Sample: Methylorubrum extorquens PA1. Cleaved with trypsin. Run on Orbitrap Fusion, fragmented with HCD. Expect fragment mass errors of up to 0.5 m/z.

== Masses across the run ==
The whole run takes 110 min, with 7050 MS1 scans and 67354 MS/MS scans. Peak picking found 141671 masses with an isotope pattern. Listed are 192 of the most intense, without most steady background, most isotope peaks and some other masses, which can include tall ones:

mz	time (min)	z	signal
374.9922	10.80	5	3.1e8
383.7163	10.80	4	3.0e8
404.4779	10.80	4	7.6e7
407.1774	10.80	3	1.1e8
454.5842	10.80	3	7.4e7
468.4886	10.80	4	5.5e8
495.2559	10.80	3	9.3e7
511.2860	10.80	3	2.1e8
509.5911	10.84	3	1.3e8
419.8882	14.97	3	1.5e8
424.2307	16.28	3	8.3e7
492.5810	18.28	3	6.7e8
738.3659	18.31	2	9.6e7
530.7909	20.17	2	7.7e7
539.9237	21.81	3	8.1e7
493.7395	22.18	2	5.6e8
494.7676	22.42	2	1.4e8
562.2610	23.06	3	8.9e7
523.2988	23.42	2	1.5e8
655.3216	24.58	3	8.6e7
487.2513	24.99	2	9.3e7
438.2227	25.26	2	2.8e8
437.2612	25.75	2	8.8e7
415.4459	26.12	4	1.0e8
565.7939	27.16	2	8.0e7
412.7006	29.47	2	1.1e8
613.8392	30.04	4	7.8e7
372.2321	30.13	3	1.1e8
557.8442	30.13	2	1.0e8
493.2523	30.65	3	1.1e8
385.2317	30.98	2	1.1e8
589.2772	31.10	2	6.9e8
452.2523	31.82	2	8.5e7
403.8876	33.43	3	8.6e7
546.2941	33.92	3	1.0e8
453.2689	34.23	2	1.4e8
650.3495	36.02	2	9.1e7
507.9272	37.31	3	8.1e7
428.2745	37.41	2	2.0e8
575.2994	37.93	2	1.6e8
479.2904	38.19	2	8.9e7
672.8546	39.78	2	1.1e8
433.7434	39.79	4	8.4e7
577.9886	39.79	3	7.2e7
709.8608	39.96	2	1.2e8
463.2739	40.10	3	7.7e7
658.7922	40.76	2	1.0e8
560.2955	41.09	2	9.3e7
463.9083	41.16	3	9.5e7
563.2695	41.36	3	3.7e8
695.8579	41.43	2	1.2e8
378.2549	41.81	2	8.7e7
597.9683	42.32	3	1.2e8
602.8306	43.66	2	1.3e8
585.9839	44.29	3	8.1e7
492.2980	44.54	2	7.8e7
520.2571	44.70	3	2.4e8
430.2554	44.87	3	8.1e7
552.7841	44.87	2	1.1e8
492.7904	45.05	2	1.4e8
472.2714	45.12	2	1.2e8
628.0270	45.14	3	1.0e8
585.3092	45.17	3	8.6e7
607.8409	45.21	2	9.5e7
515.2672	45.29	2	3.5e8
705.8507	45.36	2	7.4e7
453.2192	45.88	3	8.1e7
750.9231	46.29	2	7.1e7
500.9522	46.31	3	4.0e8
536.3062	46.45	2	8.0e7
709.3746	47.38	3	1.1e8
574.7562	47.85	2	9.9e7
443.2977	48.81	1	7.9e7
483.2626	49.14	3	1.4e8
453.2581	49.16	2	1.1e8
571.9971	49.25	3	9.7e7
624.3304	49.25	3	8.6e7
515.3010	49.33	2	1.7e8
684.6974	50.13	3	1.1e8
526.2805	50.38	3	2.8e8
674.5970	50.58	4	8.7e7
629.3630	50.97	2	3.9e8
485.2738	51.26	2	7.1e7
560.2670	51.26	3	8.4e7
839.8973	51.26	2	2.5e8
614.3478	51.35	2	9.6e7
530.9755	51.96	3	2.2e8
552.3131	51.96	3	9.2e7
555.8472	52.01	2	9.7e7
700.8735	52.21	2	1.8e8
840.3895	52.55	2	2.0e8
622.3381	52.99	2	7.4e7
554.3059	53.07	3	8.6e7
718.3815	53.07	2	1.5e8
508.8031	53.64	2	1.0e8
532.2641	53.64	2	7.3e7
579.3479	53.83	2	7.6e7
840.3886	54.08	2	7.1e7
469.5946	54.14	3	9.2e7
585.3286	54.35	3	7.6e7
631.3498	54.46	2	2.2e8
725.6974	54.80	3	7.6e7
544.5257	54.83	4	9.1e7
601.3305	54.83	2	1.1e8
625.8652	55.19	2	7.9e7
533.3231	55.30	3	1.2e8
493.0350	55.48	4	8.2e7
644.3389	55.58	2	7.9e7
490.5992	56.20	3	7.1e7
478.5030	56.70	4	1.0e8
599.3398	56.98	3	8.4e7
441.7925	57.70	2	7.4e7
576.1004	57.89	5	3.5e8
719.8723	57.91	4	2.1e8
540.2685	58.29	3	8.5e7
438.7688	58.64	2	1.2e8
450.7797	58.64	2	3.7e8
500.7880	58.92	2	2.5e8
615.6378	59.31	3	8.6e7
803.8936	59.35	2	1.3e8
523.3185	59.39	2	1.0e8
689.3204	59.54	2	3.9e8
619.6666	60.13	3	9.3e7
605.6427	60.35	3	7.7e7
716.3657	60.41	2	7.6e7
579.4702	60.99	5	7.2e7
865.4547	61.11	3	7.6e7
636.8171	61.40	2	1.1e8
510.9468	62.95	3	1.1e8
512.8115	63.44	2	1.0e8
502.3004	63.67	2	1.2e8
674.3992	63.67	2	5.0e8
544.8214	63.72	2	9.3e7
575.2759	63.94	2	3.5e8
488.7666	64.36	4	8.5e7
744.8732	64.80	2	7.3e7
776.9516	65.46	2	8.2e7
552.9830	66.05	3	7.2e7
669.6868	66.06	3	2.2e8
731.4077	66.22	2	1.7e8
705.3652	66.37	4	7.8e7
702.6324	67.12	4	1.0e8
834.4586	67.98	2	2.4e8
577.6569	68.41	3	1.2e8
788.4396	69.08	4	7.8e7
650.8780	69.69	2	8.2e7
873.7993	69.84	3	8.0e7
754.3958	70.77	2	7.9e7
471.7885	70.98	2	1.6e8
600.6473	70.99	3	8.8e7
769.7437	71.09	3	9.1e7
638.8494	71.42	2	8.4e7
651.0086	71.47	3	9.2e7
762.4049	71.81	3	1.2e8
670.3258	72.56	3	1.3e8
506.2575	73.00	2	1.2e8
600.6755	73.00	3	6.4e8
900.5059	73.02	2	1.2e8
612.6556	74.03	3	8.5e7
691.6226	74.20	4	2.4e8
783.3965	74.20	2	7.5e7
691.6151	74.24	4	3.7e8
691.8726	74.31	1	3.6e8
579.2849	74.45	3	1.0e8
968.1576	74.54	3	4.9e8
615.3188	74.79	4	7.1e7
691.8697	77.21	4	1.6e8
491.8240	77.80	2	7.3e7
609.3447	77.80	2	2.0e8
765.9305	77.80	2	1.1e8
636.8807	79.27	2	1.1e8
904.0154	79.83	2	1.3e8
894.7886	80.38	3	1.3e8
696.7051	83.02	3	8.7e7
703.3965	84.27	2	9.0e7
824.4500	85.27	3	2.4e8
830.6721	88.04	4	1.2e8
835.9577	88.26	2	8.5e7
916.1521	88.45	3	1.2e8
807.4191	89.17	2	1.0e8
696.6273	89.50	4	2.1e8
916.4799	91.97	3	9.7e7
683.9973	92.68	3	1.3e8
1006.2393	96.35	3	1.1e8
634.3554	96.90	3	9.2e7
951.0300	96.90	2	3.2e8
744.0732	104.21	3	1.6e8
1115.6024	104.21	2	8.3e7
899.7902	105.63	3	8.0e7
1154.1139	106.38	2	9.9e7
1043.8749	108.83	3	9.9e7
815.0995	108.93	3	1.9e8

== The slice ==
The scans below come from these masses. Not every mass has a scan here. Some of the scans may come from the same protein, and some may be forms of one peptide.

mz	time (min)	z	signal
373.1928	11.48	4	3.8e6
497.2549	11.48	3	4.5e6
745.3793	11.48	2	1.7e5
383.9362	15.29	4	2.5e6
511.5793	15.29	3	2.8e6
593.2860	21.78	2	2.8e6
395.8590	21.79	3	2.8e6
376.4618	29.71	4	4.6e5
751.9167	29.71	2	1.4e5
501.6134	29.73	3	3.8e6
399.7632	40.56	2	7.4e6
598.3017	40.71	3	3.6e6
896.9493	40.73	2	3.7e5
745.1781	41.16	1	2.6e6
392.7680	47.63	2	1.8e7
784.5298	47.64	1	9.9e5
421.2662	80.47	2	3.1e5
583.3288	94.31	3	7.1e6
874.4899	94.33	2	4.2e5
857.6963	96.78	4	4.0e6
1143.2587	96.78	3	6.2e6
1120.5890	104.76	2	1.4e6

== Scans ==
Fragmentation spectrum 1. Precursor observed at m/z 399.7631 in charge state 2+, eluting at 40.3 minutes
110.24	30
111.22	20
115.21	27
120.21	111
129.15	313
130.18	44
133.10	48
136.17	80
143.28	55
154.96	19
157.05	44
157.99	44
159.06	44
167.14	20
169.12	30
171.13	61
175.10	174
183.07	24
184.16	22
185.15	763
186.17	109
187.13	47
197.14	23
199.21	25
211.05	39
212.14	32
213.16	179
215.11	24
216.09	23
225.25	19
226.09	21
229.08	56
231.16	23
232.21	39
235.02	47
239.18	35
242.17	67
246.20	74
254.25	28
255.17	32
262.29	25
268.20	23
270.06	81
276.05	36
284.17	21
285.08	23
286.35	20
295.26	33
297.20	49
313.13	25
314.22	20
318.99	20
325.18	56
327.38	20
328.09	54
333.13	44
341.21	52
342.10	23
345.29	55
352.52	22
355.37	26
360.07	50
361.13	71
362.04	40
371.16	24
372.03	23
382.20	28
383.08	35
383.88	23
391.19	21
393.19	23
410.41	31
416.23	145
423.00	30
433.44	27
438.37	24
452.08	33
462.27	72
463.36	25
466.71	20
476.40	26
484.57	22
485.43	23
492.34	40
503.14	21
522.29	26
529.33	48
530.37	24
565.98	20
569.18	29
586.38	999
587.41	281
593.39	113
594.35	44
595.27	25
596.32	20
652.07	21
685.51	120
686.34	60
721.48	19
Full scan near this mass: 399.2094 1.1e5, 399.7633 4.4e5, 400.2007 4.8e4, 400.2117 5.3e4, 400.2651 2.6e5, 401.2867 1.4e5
Suggested sequence: IVGLAVAR
Certainty: 0.99
From: Glycerate kinase (KEC54_15440, A0AAX3WA75, Methylorubrum extorquens)
Fragment assignments: 175.10 -> y1 | 185.15 -> a2 | 213.16 -> b2 | 242.17 -> a3 | 246.20 -> y2 | 270.06 -> b3 | 345.29 -> y3 | 416.23 -> y4 | 529.33 -> y5 | 586.38 -> y6 | 587.41 -> y6 13C | 685.51 -> y7 | 686.34 -> y7 13C

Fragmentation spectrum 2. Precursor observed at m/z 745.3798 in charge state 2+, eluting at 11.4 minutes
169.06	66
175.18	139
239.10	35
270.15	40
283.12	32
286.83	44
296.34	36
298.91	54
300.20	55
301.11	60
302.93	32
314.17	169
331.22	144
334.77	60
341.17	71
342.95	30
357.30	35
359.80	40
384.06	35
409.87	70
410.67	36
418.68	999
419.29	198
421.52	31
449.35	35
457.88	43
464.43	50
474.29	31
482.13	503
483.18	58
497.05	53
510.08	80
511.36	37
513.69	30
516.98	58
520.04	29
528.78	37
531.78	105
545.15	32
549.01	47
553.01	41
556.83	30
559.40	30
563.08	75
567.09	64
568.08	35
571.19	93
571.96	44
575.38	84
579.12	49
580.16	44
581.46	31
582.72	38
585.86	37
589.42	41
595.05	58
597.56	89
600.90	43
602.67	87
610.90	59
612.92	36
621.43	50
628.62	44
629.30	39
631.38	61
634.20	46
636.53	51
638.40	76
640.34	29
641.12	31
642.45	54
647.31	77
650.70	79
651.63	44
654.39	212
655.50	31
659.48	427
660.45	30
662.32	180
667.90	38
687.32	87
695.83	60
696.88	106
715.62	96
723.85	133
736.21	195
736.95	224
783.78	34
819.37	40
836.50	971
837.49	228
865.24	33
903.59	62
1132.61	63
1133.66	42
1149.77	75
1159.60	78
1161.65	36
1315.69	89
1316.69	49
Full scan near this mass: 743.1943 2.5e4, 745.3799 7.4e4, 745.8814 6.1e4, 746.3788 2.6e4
Suggested sequence: TAPAPTDPAHAERR
Certainty: 0.99
From: Glycerate kinase (KEC54_15440, A0AAX3WA75, Methylorubrum extorquens)
Fragment assignments: 175.18 -> y1 | 270.15 -> b3 | 314.17 -> y2-NH3 | 331.22 -> y2 | 341.17 -> b4 | 418.68 -> y7++ | 511.36 -> a6 | 575.38 -> y10++ | 654.39 -> b7 | 655.50 -> b7 13C | 659.48 -> y12++ | 736.21 -> parent-H2O++ | 836.50 -> y7 | 837.49 -> y7 13C | 1132.61 -> y10-NH3 | 1133.66 -> y10-NH3 13C | 1159.60 -> b12 | 1315.69 -> b13 | 1316.69 -> b13 13C

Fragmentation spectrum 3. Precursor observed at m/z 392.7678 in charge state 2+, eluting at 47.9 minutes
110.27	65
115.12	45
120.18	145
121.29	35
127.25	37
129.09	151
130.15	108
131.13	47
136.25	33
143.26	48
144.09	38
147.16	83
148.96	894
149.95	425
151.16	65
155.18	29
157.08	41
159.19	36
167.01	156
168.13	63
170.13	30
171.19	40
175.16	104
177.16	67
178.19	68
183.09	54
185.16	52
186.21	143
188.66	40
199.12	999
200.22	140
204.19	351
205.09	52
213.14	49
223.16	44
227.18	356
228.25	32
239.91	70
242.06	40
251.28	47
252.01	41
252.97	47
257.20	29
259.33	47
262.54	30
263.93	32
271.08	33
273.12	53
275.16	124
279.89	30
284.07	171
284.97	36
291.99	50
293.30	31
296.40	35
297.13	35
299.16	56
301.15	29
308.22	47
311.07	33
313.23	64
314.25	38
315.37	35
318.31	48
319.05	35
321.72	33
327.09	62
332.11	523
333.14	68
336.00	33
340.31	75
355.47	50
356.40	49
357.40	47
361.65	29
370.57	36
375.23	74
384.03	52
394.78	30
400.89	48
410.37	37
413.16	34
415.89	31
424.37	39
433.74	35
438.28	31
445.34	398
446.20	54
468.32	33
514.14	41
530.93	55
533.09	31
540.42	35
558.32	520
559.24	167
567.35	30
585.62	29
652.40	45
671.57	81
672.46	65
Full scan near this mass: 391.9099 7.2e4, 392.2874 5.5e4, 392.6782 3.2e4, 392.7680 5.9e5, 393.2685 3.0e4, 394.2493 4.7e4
Suggested sequence: LIILGAGK
Certainty: 0.99
From: Glycerate kinase (KEC54_15440, A0AAX3WA75, Methylorubrum extorquens)
Fragment assignments: 129.09 -> y1-H2O | 147.16 -> y1 | 186.21 -> y2-H2O | 199.12 -> a2 | 204.19 -> y2 | 227.18 -> b2 | 275.16 -> y3 | 332.11 -> y4 | 340.31 -> b3 | 445.34 -> y5 | 446.20 -> y5 13C | 558.32 -> y6 | 559.24 -> y6 13C | 671.57 -> y7

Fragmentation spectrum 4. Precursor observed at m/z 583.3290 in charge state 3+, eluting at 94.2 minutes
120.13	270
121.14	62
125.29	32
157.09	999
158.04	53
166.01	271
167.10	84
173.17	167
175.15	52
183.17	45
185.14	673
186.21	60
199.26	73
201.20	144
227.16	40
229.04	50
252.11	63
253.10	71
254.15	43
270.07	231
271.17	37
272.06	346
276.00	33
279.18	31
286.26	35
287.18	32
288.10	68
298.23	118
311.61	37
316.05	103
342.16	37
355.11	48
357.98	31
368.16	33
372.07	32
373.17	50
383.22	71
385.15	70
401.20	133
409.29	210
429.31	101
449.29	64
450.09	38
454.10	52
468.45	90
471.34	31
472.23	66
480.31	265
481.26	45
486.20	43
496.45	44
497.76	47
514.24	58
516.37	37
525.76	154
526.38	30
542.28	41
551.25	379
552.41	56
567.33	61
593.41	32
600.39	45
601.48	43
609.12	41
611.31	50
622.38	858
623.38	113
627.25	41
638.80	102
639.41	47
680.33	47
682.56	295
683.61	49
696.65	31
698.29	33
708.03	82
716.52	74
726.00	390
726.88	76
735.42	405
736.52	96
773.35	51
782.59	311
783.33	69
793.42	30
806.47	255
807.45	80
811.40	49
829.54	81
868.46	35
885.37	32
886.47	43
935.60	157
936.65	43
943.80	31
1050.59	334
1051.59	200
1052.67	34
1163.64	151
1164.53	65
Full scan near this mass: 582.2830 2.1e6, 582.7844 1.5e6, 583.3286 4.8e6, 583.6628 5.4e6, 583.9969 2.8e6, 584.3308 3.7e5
Suggested sequence: ALLSSILDEAIAAAHPR
Certainty: 0.99
From: Glycerate kinase (KEC54_15440, A0AAX3WA75, Methylorubrum extorquens)
Fragment assignments: 157.09 -> y1-H2O or a2 | 175.15 -> y1 | 185.14 -> b2 | 272.06 -> y2 | 298.23 -> b3 | 409.29 -> y3 | 468.45 -> y9++ | 480.31 -> y4 | 481.26 -> y4 13C | 525.76 -> y10++ | 551.25 -> y5 | 552.41 -> y5 13C | 567.33 -> b6-H2O | 622.38 -> y6 | 623.38 -> y6 13C | 638.80 -> y12++ | 682.56 -> y13++ | 726.00 -> y14++ | 735.42 -> y7 | 736.52 -> y7 13C | 782.59 -> y15++ | 806.47 -> y8 | 807.45 -> y8 13C | 935.60 -> y9 | 936.65 -> y9 13C | 1050.59 -> y10 | 1051.59 -> y10 13C | 1163.64 -> y11 | 1164.53 -> y11 13C

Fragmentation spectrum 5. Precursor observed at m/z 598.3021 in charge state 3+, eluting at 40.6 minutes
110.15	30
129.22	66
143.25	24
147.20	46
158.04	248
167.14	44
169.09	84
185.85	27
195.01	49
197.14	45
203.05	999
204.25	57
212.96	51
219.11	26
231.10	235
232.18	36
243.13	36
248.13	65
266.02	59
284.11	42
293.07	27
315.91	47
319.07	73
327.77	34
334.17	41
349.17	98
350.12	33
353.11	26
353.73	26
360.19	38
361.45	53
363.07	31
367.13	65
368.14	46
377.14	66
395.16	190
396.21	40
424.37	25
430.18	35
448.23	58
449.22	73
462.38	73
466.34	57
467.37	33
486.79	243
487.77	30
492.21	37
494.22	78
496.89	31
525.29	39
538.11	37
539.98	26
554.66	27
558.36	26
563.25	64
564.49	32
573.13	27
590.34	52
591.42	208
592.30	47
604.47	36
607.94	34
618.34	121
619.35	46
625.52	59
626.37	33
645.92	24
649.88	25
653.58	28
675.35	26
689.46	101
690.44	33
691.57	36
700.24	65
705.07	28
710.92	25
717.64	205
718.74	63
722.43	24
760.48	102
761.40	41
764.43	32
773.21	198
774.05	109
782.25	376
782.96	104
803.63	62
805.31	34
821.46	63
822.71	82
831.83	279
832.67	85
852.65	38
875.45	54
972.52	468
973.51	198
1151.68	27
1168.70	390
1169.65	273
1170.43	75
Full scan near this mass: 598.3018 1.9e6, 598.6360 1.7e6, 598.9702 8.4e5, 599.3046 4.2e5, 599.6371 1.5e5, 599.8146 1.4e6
Suggested sequence: MVEAGHPVPDAAGIEATK
Certainty: 0.99
From: Glycerate kinase (KEC54_15440, A0AAX3WA75, Methylorubrum extorquens)
Fragment assignments: 110.15 -> Imm-H | 147.20 -> y1 | 203.05 -> a2 | 231.10 -> b2 | 248.13 -> y2 | 360.19 -> b3 | 448.23 -> y4 | 486.79 -> y10++ | 618.34 -> y6 | 619.35 -> y6 13C | 689.46 -> y7 | 690.44 -> y7 13C | 717.64 -> y15++ | 722.43 -> b7 | 760.48 -> y8 | 761.40 -> y8 13C | 773.21 -> b16++ or y16-H2O++ | 782.25 -> y16++ | 821.46 -> b8 | 831.83 -> y17++ | 875.45 -> y9 | 972.52 -> y10 | 973.51 -> y10 13C | 1168.70 -> y12 | 1169.65 -> y12 13C

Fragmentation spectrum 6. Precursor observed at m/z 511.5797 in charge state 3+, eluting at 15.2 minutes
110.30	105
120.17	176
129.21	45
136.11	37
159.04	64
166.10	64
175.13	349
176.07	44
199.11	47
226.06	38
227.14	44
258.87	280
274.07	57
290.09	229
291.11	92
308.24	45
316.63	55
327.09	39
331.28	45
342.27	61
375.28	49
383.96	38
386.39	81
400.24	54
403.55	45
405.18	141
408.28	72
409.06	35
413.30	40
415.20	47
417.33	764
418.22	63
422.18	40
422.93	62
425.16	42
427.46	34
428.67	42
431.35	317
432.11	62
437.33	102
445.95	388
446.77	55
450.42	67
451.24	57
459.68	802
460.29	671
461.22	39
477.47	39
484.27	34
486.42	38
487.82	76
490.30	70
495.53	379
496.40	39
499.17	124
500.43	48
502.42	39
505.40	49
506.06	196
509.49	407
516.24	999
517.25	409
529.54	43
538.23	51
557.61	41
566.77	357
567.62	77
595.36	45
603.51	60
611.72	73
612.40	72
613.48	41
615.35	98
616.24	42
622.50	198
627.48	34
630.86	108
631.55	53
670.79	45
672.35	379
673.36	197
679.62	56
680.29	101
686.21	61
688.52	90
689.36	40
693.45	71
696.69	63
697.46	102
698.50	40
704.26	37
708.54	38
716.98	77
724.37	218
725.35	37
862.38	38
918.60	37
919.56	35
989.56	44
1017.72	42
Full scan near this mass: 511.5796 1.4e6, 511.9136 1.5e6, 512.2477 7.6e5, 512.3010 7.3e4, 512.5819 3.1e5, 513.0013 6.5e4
Suggested sequence: FYRQEHGVPEDR
Certainty: 0.99
From: Glycerate kinase (KEC54_15440, A0AAX3WA75, Methylorubrum extorquens)
Fragment assignments: 120.17 -> Imm-F | 136.11 -> Imm-Y | 175.13 -> y1 | 258.87 -> y4++ | 290.09 -> y2 | 405.18 -> y7++ | 431.35 -> b6++ | 459.68 -> b7++ | 499.17 -> y4-NH3 | 509.49 -> b8++ | 516.24 -> y4 | 517.25 -> y4 13C | 595.36 -> b4 | 615.35 -> y5 | 616.24 -> y5 13C | 622.50 -> b10++ | 672.35 -> y6 | 673.36 -> y6 13C | 680.29 -> b11++ | 724.37 -> b5 | 725.35 -> b5 13C

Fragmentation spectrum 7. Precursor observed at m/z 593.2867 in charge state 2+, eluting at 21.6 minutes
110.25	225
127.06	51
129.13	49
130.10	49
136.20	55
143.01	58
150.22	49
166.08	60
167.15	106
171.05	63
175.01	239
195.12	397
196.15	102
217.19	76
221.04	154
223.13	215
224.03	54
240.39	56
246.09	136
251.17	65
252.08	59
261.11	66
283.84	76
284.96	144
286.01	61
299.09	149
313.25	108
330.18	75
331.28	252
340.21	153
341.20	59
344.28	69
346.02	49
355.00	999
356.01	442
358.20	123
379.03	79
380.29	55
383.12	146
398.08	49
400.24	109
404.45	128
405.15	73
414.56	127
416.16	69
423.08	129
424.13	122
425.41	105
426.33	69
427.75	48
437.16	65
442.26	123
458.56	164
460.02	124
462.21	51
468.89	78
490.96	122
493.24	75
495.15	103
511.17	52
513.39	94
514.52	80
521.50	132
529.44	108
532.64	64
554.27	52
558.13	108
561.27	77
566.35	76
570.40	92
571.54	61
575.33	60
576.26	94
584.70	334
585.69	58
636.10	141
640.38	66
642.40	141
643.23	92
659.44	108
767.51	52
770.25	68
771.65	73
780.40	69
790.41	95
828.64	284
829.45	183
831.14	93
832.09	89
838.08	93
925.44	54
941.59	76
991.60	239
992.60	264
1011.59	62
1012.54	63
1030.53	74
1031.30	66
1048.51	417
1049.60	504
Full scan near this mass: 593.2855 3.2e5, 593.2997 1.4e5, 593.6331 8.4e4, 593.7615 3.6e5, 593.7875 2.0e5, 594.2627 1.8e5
Suggested sequence: HGYGEEAPGIR
Certainty: 0.99
From: Glycerate kinase (KEC54_15440, A0AAX3WA75, Methylorubrum extorquens)
Fragment assignments: 136.20 -> Imm-Y | 167.15 -> a2 | 175.01 -> y1 | 195.12 -> b2 | 330.18 -> a3 | 340.21 -> b3-H2O | 358.20 -> b3 | 442.26 -> y4 | 513.39 -> y5 | 584.70 -> parent-H2O++ | 642.40 -> y6 | 828.64 -> y8 | 829.45 -> y8 13C | 991.60 -> y9 | 1011.59 -> b10 | 1030.53 -> y10-H2O | 1048.51 -> y10

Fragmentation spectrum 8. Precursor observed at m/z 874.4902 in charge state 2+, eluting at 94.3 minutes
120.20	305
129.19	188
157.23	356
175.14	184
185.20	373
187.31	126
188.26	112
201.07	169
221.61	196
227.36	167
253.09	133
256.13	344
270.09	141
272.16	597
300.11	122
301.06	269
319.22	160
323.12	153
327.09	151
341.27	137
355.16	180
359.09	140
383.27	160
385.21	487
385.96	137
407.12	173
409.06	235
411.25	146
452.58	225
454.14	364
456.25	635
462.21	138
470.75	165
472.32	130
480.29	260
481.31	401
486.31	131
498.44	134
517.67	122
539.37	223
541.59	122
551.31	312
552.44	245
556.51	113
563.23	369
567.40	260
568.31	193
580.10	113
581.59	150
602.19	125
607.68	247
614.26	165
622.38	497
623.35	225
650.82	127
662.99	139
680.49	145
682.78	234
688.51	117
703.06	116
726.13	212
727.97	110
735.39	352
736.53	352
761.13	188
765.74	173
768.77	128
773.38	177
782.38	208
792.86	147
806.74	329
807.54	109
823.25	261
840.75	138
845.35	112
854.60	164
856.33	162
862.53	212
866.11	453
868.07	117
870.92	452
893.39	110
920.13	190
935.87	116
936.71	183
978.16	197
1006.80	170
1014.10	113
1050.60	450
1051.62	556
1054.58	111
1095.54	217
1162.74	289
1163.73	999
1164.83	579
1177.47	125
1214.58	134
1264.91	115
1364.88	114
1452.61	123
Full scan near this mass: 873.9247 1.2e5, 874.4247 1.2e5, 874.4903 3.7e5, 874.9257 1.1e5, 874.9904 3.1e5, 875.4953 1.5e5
Same neutral mass as scan 4, in a different charge state and at about the same time. Shared peaks include scan 4's y2, y4, y5, y6, y7, y10, y11 and y14++.
Suggested sequence: ALLSSILDEAIAAAHPR
Certainty: 0.99
From: Glycerate kinase (KEC54_15440, A0AAX3WA75, Methylorubrum extorquens)
Fragment assignments: 157.23 -> a2 or y1-H2O | 175.14 -> y1 | 185.20 -> b2 | 272.16 -> y2 | 385.21 -> b4 | 472.32 -> b5 | 480.29 -> y4 | 551.31 -> y5 | 567.40 -> b6-H2O | 622.38 -> y6 | 623.35 -> y6 13C | 680.49 -> b7-H2O | 726.13 -> y14++ | 735.39 -> y7 | 1050.60 -> y10 | 1163.73 -> y11 | 1164.83 -> y11 13C

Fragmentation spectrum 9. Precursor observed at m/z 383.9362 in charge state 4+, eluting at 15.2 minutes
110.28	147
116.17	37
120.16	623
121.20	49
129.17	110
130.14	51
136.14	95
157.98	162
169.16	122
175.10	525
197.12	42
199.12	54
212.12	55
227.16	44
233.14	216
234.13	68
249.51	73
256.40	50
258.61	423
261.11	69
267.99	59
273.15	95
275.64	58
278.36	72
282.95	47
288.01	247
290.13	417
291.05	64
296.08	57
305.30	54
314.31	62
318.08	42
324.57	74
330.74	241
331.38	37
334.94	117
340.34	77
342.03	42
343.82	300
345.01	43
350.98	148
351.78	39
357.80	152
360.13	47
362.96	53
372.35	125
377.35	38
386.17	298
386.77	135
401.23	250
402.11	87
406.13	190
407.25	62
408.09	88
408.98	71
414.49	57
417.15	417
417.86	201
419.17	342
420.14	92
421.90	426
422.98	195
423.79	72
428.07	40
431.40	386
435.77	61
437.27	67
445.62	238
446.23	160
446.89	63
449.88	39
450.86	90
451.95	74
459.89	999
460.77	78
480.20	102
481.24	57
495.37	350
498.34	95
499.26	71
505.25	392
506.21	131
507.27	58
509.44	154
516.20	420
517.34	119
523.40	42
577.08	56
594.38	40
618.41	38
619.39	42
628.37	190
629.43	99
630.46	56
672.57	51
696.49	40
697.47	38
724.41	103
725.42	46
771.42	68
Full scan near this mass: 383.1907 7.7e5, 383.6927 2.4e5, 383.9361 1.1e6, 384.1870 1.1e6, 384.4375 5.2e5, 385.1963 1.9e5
Same neutral mass as scan 6, in a different charge state and at about the same time. The peaks in common include scan 6's b5, b6++, b7++, b8++, y1, y2, y4 and y4++.
Suggested sequence: FYRQEHGVPEDR
Certainty: 0.99
From: Glycerate kinase (KEC54_15440, A0AAX3WA75, Methylorubrum extorquens)
Fragment assignments: 120.16 -> Imm-F | 136.14 -> Imm-Y | 175.10 -> y1 | 258.61 -> y4++ | 273.15 -> y2-NH3 | 288.01 -> b6+++ | 290.13 -> y2 | 372.35 -> b9+++ | 401.23 -> y3-H2O | 402.11 -> y3-H2O 13C | 419.17 -> y3 | 420.14 -> y3 13C | 431.40 -> b6++ | 450.86 -> b7-H2O++ | 459.89 -> b7++ | 509.44 -> b8++ | 516.20 -> y4 | 517.34 -> y4 13C | 724.41 -> b5 | 725.42 -> b5 13C

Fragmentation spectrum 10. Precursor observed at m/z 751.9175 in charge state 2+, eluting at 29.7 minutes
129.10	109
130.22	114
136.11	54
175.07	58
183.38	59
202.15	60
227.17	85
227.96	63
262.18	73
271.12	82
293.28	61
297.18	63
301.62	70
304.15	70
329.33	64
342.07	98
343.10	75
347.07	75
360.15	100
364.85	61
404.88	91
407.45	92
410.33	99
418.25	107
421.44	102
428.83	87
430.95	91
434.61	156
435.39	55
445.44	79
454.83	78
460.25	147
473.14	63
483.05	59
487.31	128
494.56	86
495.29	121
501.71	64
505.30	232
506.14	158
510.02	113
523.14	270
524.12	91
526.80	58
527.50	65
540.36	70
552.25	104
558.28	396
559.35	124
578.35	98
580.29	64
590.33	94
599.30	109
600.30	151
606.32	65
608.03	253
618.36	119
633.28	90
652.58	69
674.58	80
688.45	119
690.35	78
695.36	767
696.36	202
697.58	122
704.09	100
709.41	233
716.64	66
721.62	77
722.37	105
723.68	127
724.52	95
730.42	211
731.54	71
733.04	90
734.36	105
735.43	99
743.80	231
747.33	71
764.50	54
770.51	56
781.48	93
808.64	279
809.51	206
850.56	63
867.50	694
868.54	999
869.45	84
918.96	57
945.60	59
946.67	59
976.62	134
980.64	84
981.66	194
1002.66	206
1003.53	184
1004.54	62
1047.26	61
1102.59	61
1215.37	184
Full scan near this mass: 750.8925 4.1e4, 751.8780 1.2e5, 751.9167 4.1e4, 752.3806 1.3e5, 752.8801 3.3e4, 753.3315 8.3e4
Suggested sequence: KC(+57.02)LVGHLPAPTPGR
Certainty: 0.99
From: Glycerate kinase (KEC54_15440, A0AAX3WA75, Methylorubrum extorquens)
Fragment assignments: 175.07 -> y1 | 271.12 -> b2-H2O | 329.33 -> y3 | 404.88 -> y8++ or b7++ | 527.50 -> y5 | 540.36 -> b5-H2O | 558.28 -> b5 | 559.35 -> b5 13C | 608.03 -> y12++ | 695.36 -> y7 or b6 | 808.64 -> y8 or b7 | 945.60 -> y9 | 976.62 -> b9 | 1002.66 -> y10

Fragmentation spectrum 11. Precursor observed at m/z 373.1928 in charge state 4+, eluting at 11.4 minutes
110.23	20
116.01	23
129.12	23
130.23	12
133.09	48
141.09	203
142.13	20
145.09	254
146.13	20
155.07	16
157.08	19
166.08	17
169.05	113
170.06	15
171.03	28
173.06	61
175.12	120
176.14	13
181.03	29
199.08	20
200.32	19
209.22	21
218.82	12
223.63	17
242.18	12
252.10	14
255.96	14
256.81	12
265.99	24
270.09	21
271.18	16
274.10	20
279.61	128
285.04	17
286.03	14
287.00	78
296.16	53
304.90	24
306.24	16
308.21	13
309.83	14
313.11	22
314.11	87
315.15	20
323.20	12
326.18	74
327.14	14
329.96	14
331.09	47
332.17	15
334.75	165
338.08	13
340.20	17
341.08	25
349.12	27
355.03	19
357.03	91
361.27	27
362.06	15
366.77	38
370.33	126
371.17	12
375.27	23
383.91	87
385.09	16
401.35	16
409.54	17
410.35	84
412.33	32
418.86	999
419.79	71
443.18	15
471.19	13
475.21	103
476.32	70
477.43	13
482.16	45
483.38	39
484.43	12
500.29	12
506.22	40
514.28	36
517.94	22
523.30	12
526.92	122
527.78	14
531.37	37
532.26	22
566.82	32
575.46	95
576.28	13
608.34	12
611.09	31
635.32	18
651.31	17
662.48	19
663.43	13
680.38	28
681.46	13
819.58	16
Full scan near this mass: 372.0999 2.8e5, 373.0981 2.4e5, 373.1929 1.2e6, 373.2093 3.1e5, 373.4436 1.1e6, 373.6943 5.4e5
Same neutral mass as scan 2, in a different charge state and at about the same time. Recurring here: that scan's b3, b4, y1, y2, y7++ and y10++.
Suggested sequence: TAPAPTDPAHAERR
Certainty: 0.99
From: Glycerate kinase (KEC54_15440, A0AAX3WA75, Methylorubrum extorquens)
Fragment assignments: 145.09 -> a2 | 173.06 -> b2 | 175.12 -> y1 | 270.09 -> b3 | 279.61 -> y7+++ | 314.11 -> y2-NH3 | 331.09 -> y2 | 334.75 -> y5++ | 341.08 -> b4 | 370.33 -> y6++ | 383.91 -> y10+++ | 418.86 -> y7++ | 514.28 -> y4-NH3 | 526.92 -> y9++ | 531.37 -> y4 | 575.46 -> y10++

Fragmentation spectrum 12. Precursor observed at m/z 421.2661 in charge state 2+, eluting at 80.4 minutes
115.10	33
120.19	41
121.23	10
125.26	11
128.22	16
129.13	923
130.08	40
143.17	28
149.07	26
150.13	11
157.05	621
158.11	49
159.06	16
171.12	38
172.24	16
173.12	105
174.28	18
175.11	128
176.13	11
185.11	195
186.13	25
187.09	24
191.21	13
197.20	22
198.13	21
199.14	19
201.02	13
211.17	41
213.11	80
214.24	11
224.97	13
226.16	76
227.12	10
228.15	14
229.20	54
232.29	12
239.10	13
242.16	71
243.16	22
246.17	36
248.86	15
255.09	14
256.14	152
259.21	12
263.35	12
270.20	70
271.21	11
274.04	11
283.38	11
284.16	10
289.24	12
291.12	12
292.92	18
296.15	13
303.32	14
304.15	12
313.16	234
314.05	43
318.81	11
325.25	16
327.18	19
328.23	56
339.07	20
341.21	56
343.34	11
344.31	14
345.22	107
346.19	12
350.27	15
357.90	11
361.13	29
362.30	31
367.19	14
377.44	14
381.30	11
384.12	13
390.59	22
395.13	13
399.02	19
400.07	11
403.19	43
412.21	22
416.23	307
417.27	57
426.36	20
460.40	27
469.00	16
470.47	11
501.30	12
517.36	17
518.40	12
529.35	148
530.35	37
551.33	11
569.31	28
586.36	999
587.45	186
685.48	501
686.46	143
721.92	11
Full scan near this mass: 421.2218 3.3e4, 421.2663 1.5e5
Relative to scan 1, this peptide measures about 43.01 Da heavier. Recurring here: that scan's y1, y2, y3, y4, y5, y6 and y7. Moved by the same mass: that scan's b2 to 256.14, b3 to 313.16.
Suggested sequence: (+43.01)-IVGLAVAR
Certainty: 0.85
From: Glycerate kinase (KEC54_15440, A0AAX3WA75, Methylorubrum extorquens)
Fragment assignments: 129.13 -> a1 | 157.05 -> b1 | 175.11 -> y1 | 229.20 -> y2-NH3 | 246.17 -> y2 | 256.14 -> b2 | 313.16 -> b3 | 328.23 -> y3-NH3 | 345.22 -> y3 | 412.21 -> parent-H2O++ | 416.23 -> y4 | 417.27 -> y4 13C | 426.36 -> b4 | 529.35 -> y5 | 530.35 -> y5 13C | 569.31 -> y6-NH3 | 586.36 -> y6 | 587.45 -> y6 13C | 685.48 -> y7 | 686.46 -> y7 13C

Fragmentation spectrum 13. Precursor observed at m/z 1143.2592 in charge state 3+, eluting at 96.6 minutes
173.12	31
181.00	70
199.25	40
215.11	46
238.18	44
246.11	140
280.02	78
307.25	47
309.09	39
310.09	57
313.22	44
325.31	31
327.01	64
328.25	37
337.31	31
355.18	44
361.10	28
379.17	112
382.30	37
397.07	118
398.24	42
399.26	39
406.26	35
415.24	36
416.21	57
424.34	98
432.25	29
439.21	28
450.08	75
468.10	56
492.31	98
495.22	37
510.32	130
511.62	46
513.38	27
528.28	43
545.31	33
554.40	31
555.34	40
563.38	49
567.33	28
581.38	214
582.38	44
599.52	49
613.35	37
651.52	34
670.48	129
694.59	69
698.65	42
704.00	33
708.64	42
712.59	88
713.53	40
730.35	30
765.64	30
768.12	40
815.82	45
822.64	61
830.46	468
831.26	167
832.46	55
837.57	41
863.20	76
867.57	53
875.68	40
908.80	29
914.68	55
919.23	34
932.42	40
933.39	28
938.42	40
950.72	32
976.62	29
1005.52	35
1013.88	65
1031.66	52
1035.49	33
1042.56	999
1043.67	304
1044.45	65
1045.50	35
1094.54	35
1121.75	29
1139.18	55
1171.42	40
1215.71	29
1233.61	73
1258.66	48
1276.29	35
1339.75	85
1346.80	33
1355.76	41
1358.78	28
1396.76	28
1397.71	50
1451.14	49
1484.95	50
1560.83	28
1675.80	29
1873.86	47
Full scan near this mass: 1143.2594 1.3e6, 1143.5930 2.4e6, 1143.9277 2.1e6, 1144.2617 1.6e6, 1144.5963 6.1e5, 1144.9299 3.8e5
Suggested sequence: SILTLAISDVPHDDPSVIASGPTVPDPSTLADAR
Certainty: 0.90
From: a variant or close relative of Glycerate kinase (KEC54_15440, A0AAX3WA75, Methylorubrum extorquens)
Fragment assignments: 173.12 -> a2 | 246.11 -> y2 | 361.10 -> y3 | 397.07 -> b4-H2O | 398.24 -> b4-H2O 13C | 432.25 -> y4 | 510.32 -> b5-H2O | 545.31 -> y5 | 581.38 -> b6-H2O | 582.38 -> b6-H2O 13C | 599.52 -> b6 | 670.48 -> y13++ | 694.59 -> b7-H2O | 712.59 -> b7 | 713.53 -> b7 13C | 830.46 -> y8 | 914.68 -> b9 | 1042.56 -> y10 | 1043.67 -> y10 13C | 1339.75 -> y13 | 1358.78 -> y27++ | 1396.76 -> y14

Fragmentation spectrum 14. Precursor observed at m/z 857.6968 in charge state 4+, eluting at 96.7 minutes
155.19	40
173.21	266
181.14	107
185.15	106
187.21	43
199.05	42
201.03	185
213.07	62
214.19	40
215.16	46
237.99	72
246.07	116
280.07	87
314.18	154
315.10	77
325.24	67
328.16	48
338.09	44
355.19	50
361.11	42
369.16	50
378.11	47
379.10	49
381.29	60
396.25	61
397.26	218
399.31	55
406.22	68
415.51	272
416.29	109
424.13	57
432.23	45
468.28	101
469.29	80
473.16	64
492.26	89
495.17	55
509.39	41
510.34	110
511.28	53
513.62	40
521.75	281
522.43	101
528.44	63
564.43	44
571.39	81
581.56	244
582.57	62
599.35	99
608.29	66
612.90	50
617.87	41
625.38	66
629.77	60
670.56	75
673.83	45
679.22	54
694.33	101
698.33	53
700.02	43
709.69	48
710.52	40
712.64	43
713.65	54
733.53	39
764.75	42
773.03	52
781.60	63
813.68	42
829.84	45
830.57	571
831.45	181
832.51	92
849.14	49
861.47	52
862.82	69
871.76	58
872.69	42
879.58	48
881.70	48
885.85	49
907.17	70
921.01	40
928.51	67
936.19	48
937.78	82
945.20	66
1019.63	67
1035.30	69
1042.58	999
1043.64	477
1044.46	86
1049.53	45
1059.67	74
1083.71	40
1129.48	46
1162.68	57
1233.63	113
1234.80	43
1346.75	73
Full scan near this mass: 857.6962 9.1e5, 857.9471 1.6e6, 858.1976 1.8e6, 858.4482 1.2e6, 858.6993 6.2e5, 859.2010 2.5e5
Same neutral mass as scan 13, in a different charge state and at about the same time. Recurring here: that scan's b6, y2, y3, y4, y8 and y10.
Suggested sequence: SILTLAISDVPHDDPSVIASGPTVPDPSTLADAR
Certainty: 0.99
From: a variant or close relative of Glycerate kinase (KEC54_15440, A0AAX3WA75, Methylorubrum extorquens)
Fragment assignments: 173.21 -> a2 | 181.14 -> y3++ | 201.03 -> b2 | 246.07 -> y2 | 314.18 -> b3 | 361.11 -> y3 | 397.26 -> b4-H2O | 432.23 -> y4 | 510.34 -> b5-H2O | 521.75 -> y10++ | 571.39 -> y11++ or a6 | 599.35 -> b6 | 694.33 -> b7-H2O | 830.57 -> y8 | 937.78 -> b18++ | 1042.58 -> y10 | 1043.64 -> y10 13C | 1233.63 -> b25-H2O++ or b25-NH3++

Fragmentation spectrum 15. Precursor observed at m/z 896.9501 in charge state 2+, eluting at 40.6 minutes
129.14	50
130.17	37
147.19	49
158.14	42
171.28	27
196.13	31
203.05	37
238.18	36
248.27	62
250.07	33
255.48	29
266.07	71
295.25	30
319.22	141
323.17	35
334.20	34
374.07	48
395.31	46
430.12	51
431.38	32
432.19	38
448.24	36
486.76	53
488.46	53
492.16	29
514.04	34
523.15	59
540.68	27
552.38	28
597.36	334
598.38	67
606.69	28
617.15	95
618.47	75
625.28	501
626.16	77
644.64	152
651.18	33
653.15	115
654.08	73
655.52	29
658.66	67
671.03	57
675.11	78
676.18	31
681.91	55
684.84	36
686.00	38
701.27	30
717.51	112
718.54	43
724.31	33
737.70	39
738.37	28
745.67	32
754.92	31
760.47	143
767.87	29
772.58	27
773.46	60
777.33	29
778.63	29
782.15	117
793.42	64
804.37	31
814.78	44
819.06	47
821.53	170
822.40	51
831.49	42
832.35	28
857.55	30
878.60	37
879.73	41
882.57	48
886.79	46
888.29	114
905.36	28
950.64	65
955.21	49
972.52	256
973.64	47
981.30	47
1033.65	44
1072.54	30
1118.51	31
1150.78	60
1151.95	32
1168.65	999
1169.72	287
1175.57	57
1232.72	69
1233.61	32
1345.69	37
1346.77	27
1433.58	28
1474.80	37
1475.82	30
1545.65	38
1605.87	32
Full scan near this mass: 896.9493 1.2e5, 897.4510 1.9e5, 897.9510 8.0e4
The same neutral mass as scan 5, at another charge and at about the same time. Recurring here: scan 5's y6, y8, y10, y10++, y12, y15++, y16++ and y17++.
Suggested sequence: MVEAGHPVPDAAGIEATK
Certainty: 0.99
From: Glycerate kinase (KEC54_15440, A0AAX3WA75, Methylorubrum extorquens)
Fragment assignments: 129.14 -> y1-H2O | 147.19 -> y1 | 248.27 -> y2 | 319.22 -> y3 | 448.24 -> y4 | 486.76 -> y10++ | 597.36 -> a6 | 617.15 -> b13++ | 618.47 -> y6 | 625.28 -> b6 | 626.16 -> b6 13C | 644.64 -> y13-H2O++ | 653.15 -> y13++ | 681.91 -> y14++ | 717.51 -> y15++ | 760.47 -> y8 | 782.15 -> y16++ | 793.42 -> a8 | 821.53 -> b8 | 822.40 -> b8 13C | 831.49 -> y17++ | 857.55 -> y9-H2O | 888.29 -> parent-H2O++ | 972.52 -> y10 | 973.64 -> y10 13C | 1033.65 -> b10 | 1168.65 -> y12 | 1169.72 -> y12 13C | 1175.57 -> b12 | 1232.72 -> b13 | 1233.61 -> b13 13C | 1474.80 -> b15 | 1475.82 -> b15 13C

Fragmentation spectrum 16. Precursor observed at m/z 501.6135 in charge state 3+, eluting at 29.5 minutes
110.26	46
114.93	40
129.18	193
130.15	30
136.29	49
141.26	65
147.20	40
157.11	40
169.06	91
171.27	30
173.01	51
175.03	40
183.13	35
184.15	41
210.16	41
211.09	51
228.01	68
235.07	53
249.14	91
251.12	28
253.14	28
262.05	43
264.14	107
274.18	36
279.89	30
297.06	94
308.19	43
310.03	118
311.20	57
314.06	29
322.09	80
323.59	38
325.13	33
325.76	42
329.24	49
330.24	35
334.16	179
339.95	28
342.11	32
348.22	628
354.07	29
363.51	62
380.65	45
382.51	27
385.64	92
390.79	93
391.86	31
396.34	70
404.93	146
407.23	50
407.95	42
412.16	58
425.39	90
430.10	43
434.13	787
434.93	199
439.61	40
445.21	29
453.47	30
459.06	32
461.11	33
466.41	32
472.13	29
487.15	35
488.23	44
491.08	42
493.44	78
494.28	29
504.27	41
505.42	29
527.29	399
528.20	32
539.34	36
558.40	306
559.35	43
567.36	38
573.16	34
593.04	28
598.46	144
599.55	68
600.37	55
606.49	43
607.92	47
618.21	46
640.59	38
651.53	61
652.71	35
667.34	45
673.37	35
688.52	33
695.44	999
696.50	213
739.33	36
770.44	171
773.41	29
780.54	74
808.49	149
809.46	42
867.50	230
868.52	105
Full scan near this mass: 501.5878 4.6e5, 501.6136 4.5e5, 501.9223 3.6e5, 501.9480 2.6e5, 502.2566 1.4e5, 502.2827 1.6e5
The same neutral mass as scan 10, in a different charge state and at about the same time. The peaks in common include scan 10's b5, y3 and y5.
Suggested sequence: KC(+57.02)LVGHLPAPTPGR
Certainty: 0.99
From: Glycerate kinase (KEC54_15440, A0AAX3WA75, Methylorubrum extorquens)
Fragment assignments: 329.24 -> y3 | 348.22 -> y7++ or b6++ | 404.93 -> y8++ or b7++ | 527.29 -> y5 | 528.20 -> y5 13C | 558.40 -> b5 | 559.35 -> b5 13C | 598.46 -> y6 | 599.55 -> y6 13C | 695.44 -> y7 or b6 | 808.49 -> y8 or b7

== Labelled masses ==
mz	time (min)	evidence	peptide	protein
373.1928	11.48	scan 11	TAPAPTDPAHAERR	Glycerate kinase (A0AAX3WA75)
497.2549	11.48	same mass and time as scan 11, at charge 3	TAPAPTDPAHAERR	Glycerate kinase (A0AAX3WA75)
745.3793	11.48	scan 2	TAPAPTDPAHAERR	Glycerate kinase (A0AAX3WA75)
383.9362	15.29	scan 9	FYRQEHGVPEDR	Glycerate kinase (A0AAX3WA75)
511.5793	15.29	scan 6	FYRQEHGVPEDR	Glycerate kinase (A0AAX3WA75)
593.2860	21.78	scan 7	HGYGEEAPGIR	Glycerate kinase (A0AAX3WA75)
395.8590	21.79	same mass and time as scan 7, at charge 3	HGYGEEAPGIR	Glycerate kinase (A0AAX3WA75)
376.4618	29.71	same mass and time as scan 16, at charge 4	KC(+57.02)LVGHLPAPTPGR	Glycerate kinase (A0AAX3WA75)
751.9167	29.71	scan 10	KC(+57.02)LVGHLPAPTPGR	Glycerate kinase (A0AAX3WA75)
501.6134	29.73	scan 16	KC(+57.02)LVGHLPAPTPGR	Glycerate kinase (A0AAX3WA75)
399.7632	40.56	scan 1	IVGLAVAR	Glycerate kinase (A0AAX3WA75)
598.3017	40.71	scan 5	MVEAGHPVPDAAGIEATK	Glycerate kinase (A0AAX3WA75)
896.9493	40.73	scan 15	MVEAGHPVPDAAGIEATK	Glycerate kinase (A0AAX3WA75)
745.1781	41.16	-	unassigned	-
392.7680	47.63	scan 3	LIILGAGK	Glycerate kinase (A0AAX3WA75)
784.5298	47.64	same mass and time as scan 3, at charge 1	LIILGAGK	Glycerate kinase (A0AAX3WA75)
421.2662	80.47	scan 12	(+43.01)-IVGLAVAR	Glycerate kinase (A0AAX3WA75)
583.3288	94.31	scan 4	ALLSSILDEAIAAAHPR	Glycerate kinase (A0AAX3WA75)
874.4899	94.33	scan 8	ALLSSILDEAIAAAHPR	Glycerate kinase (A0AAX3WA75)
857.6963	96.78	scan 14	SILTLAISDVPHDDPSVIASGPTVPDPSTLADAR	a variant or close relative of Glycerate kinase (A0AAX3WA75)
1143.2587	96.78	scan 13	SILTLAISDVPHDDPSVIASGPTVPDPSTLADAR	a variant or close relative of Glycerate kinase (A0AAX3WA75)
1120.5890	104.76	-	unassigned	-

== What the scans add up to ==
- Scans 1, 2, 3, 4, 5, 6, 7, 8, 9, 10, 11, 12, 13, 14, 15 and 16: 9 peptides of Glycerate kinase (KEC54_15440, A0AAX3WA75, Methylorubrum extorquens) or of its close relatives.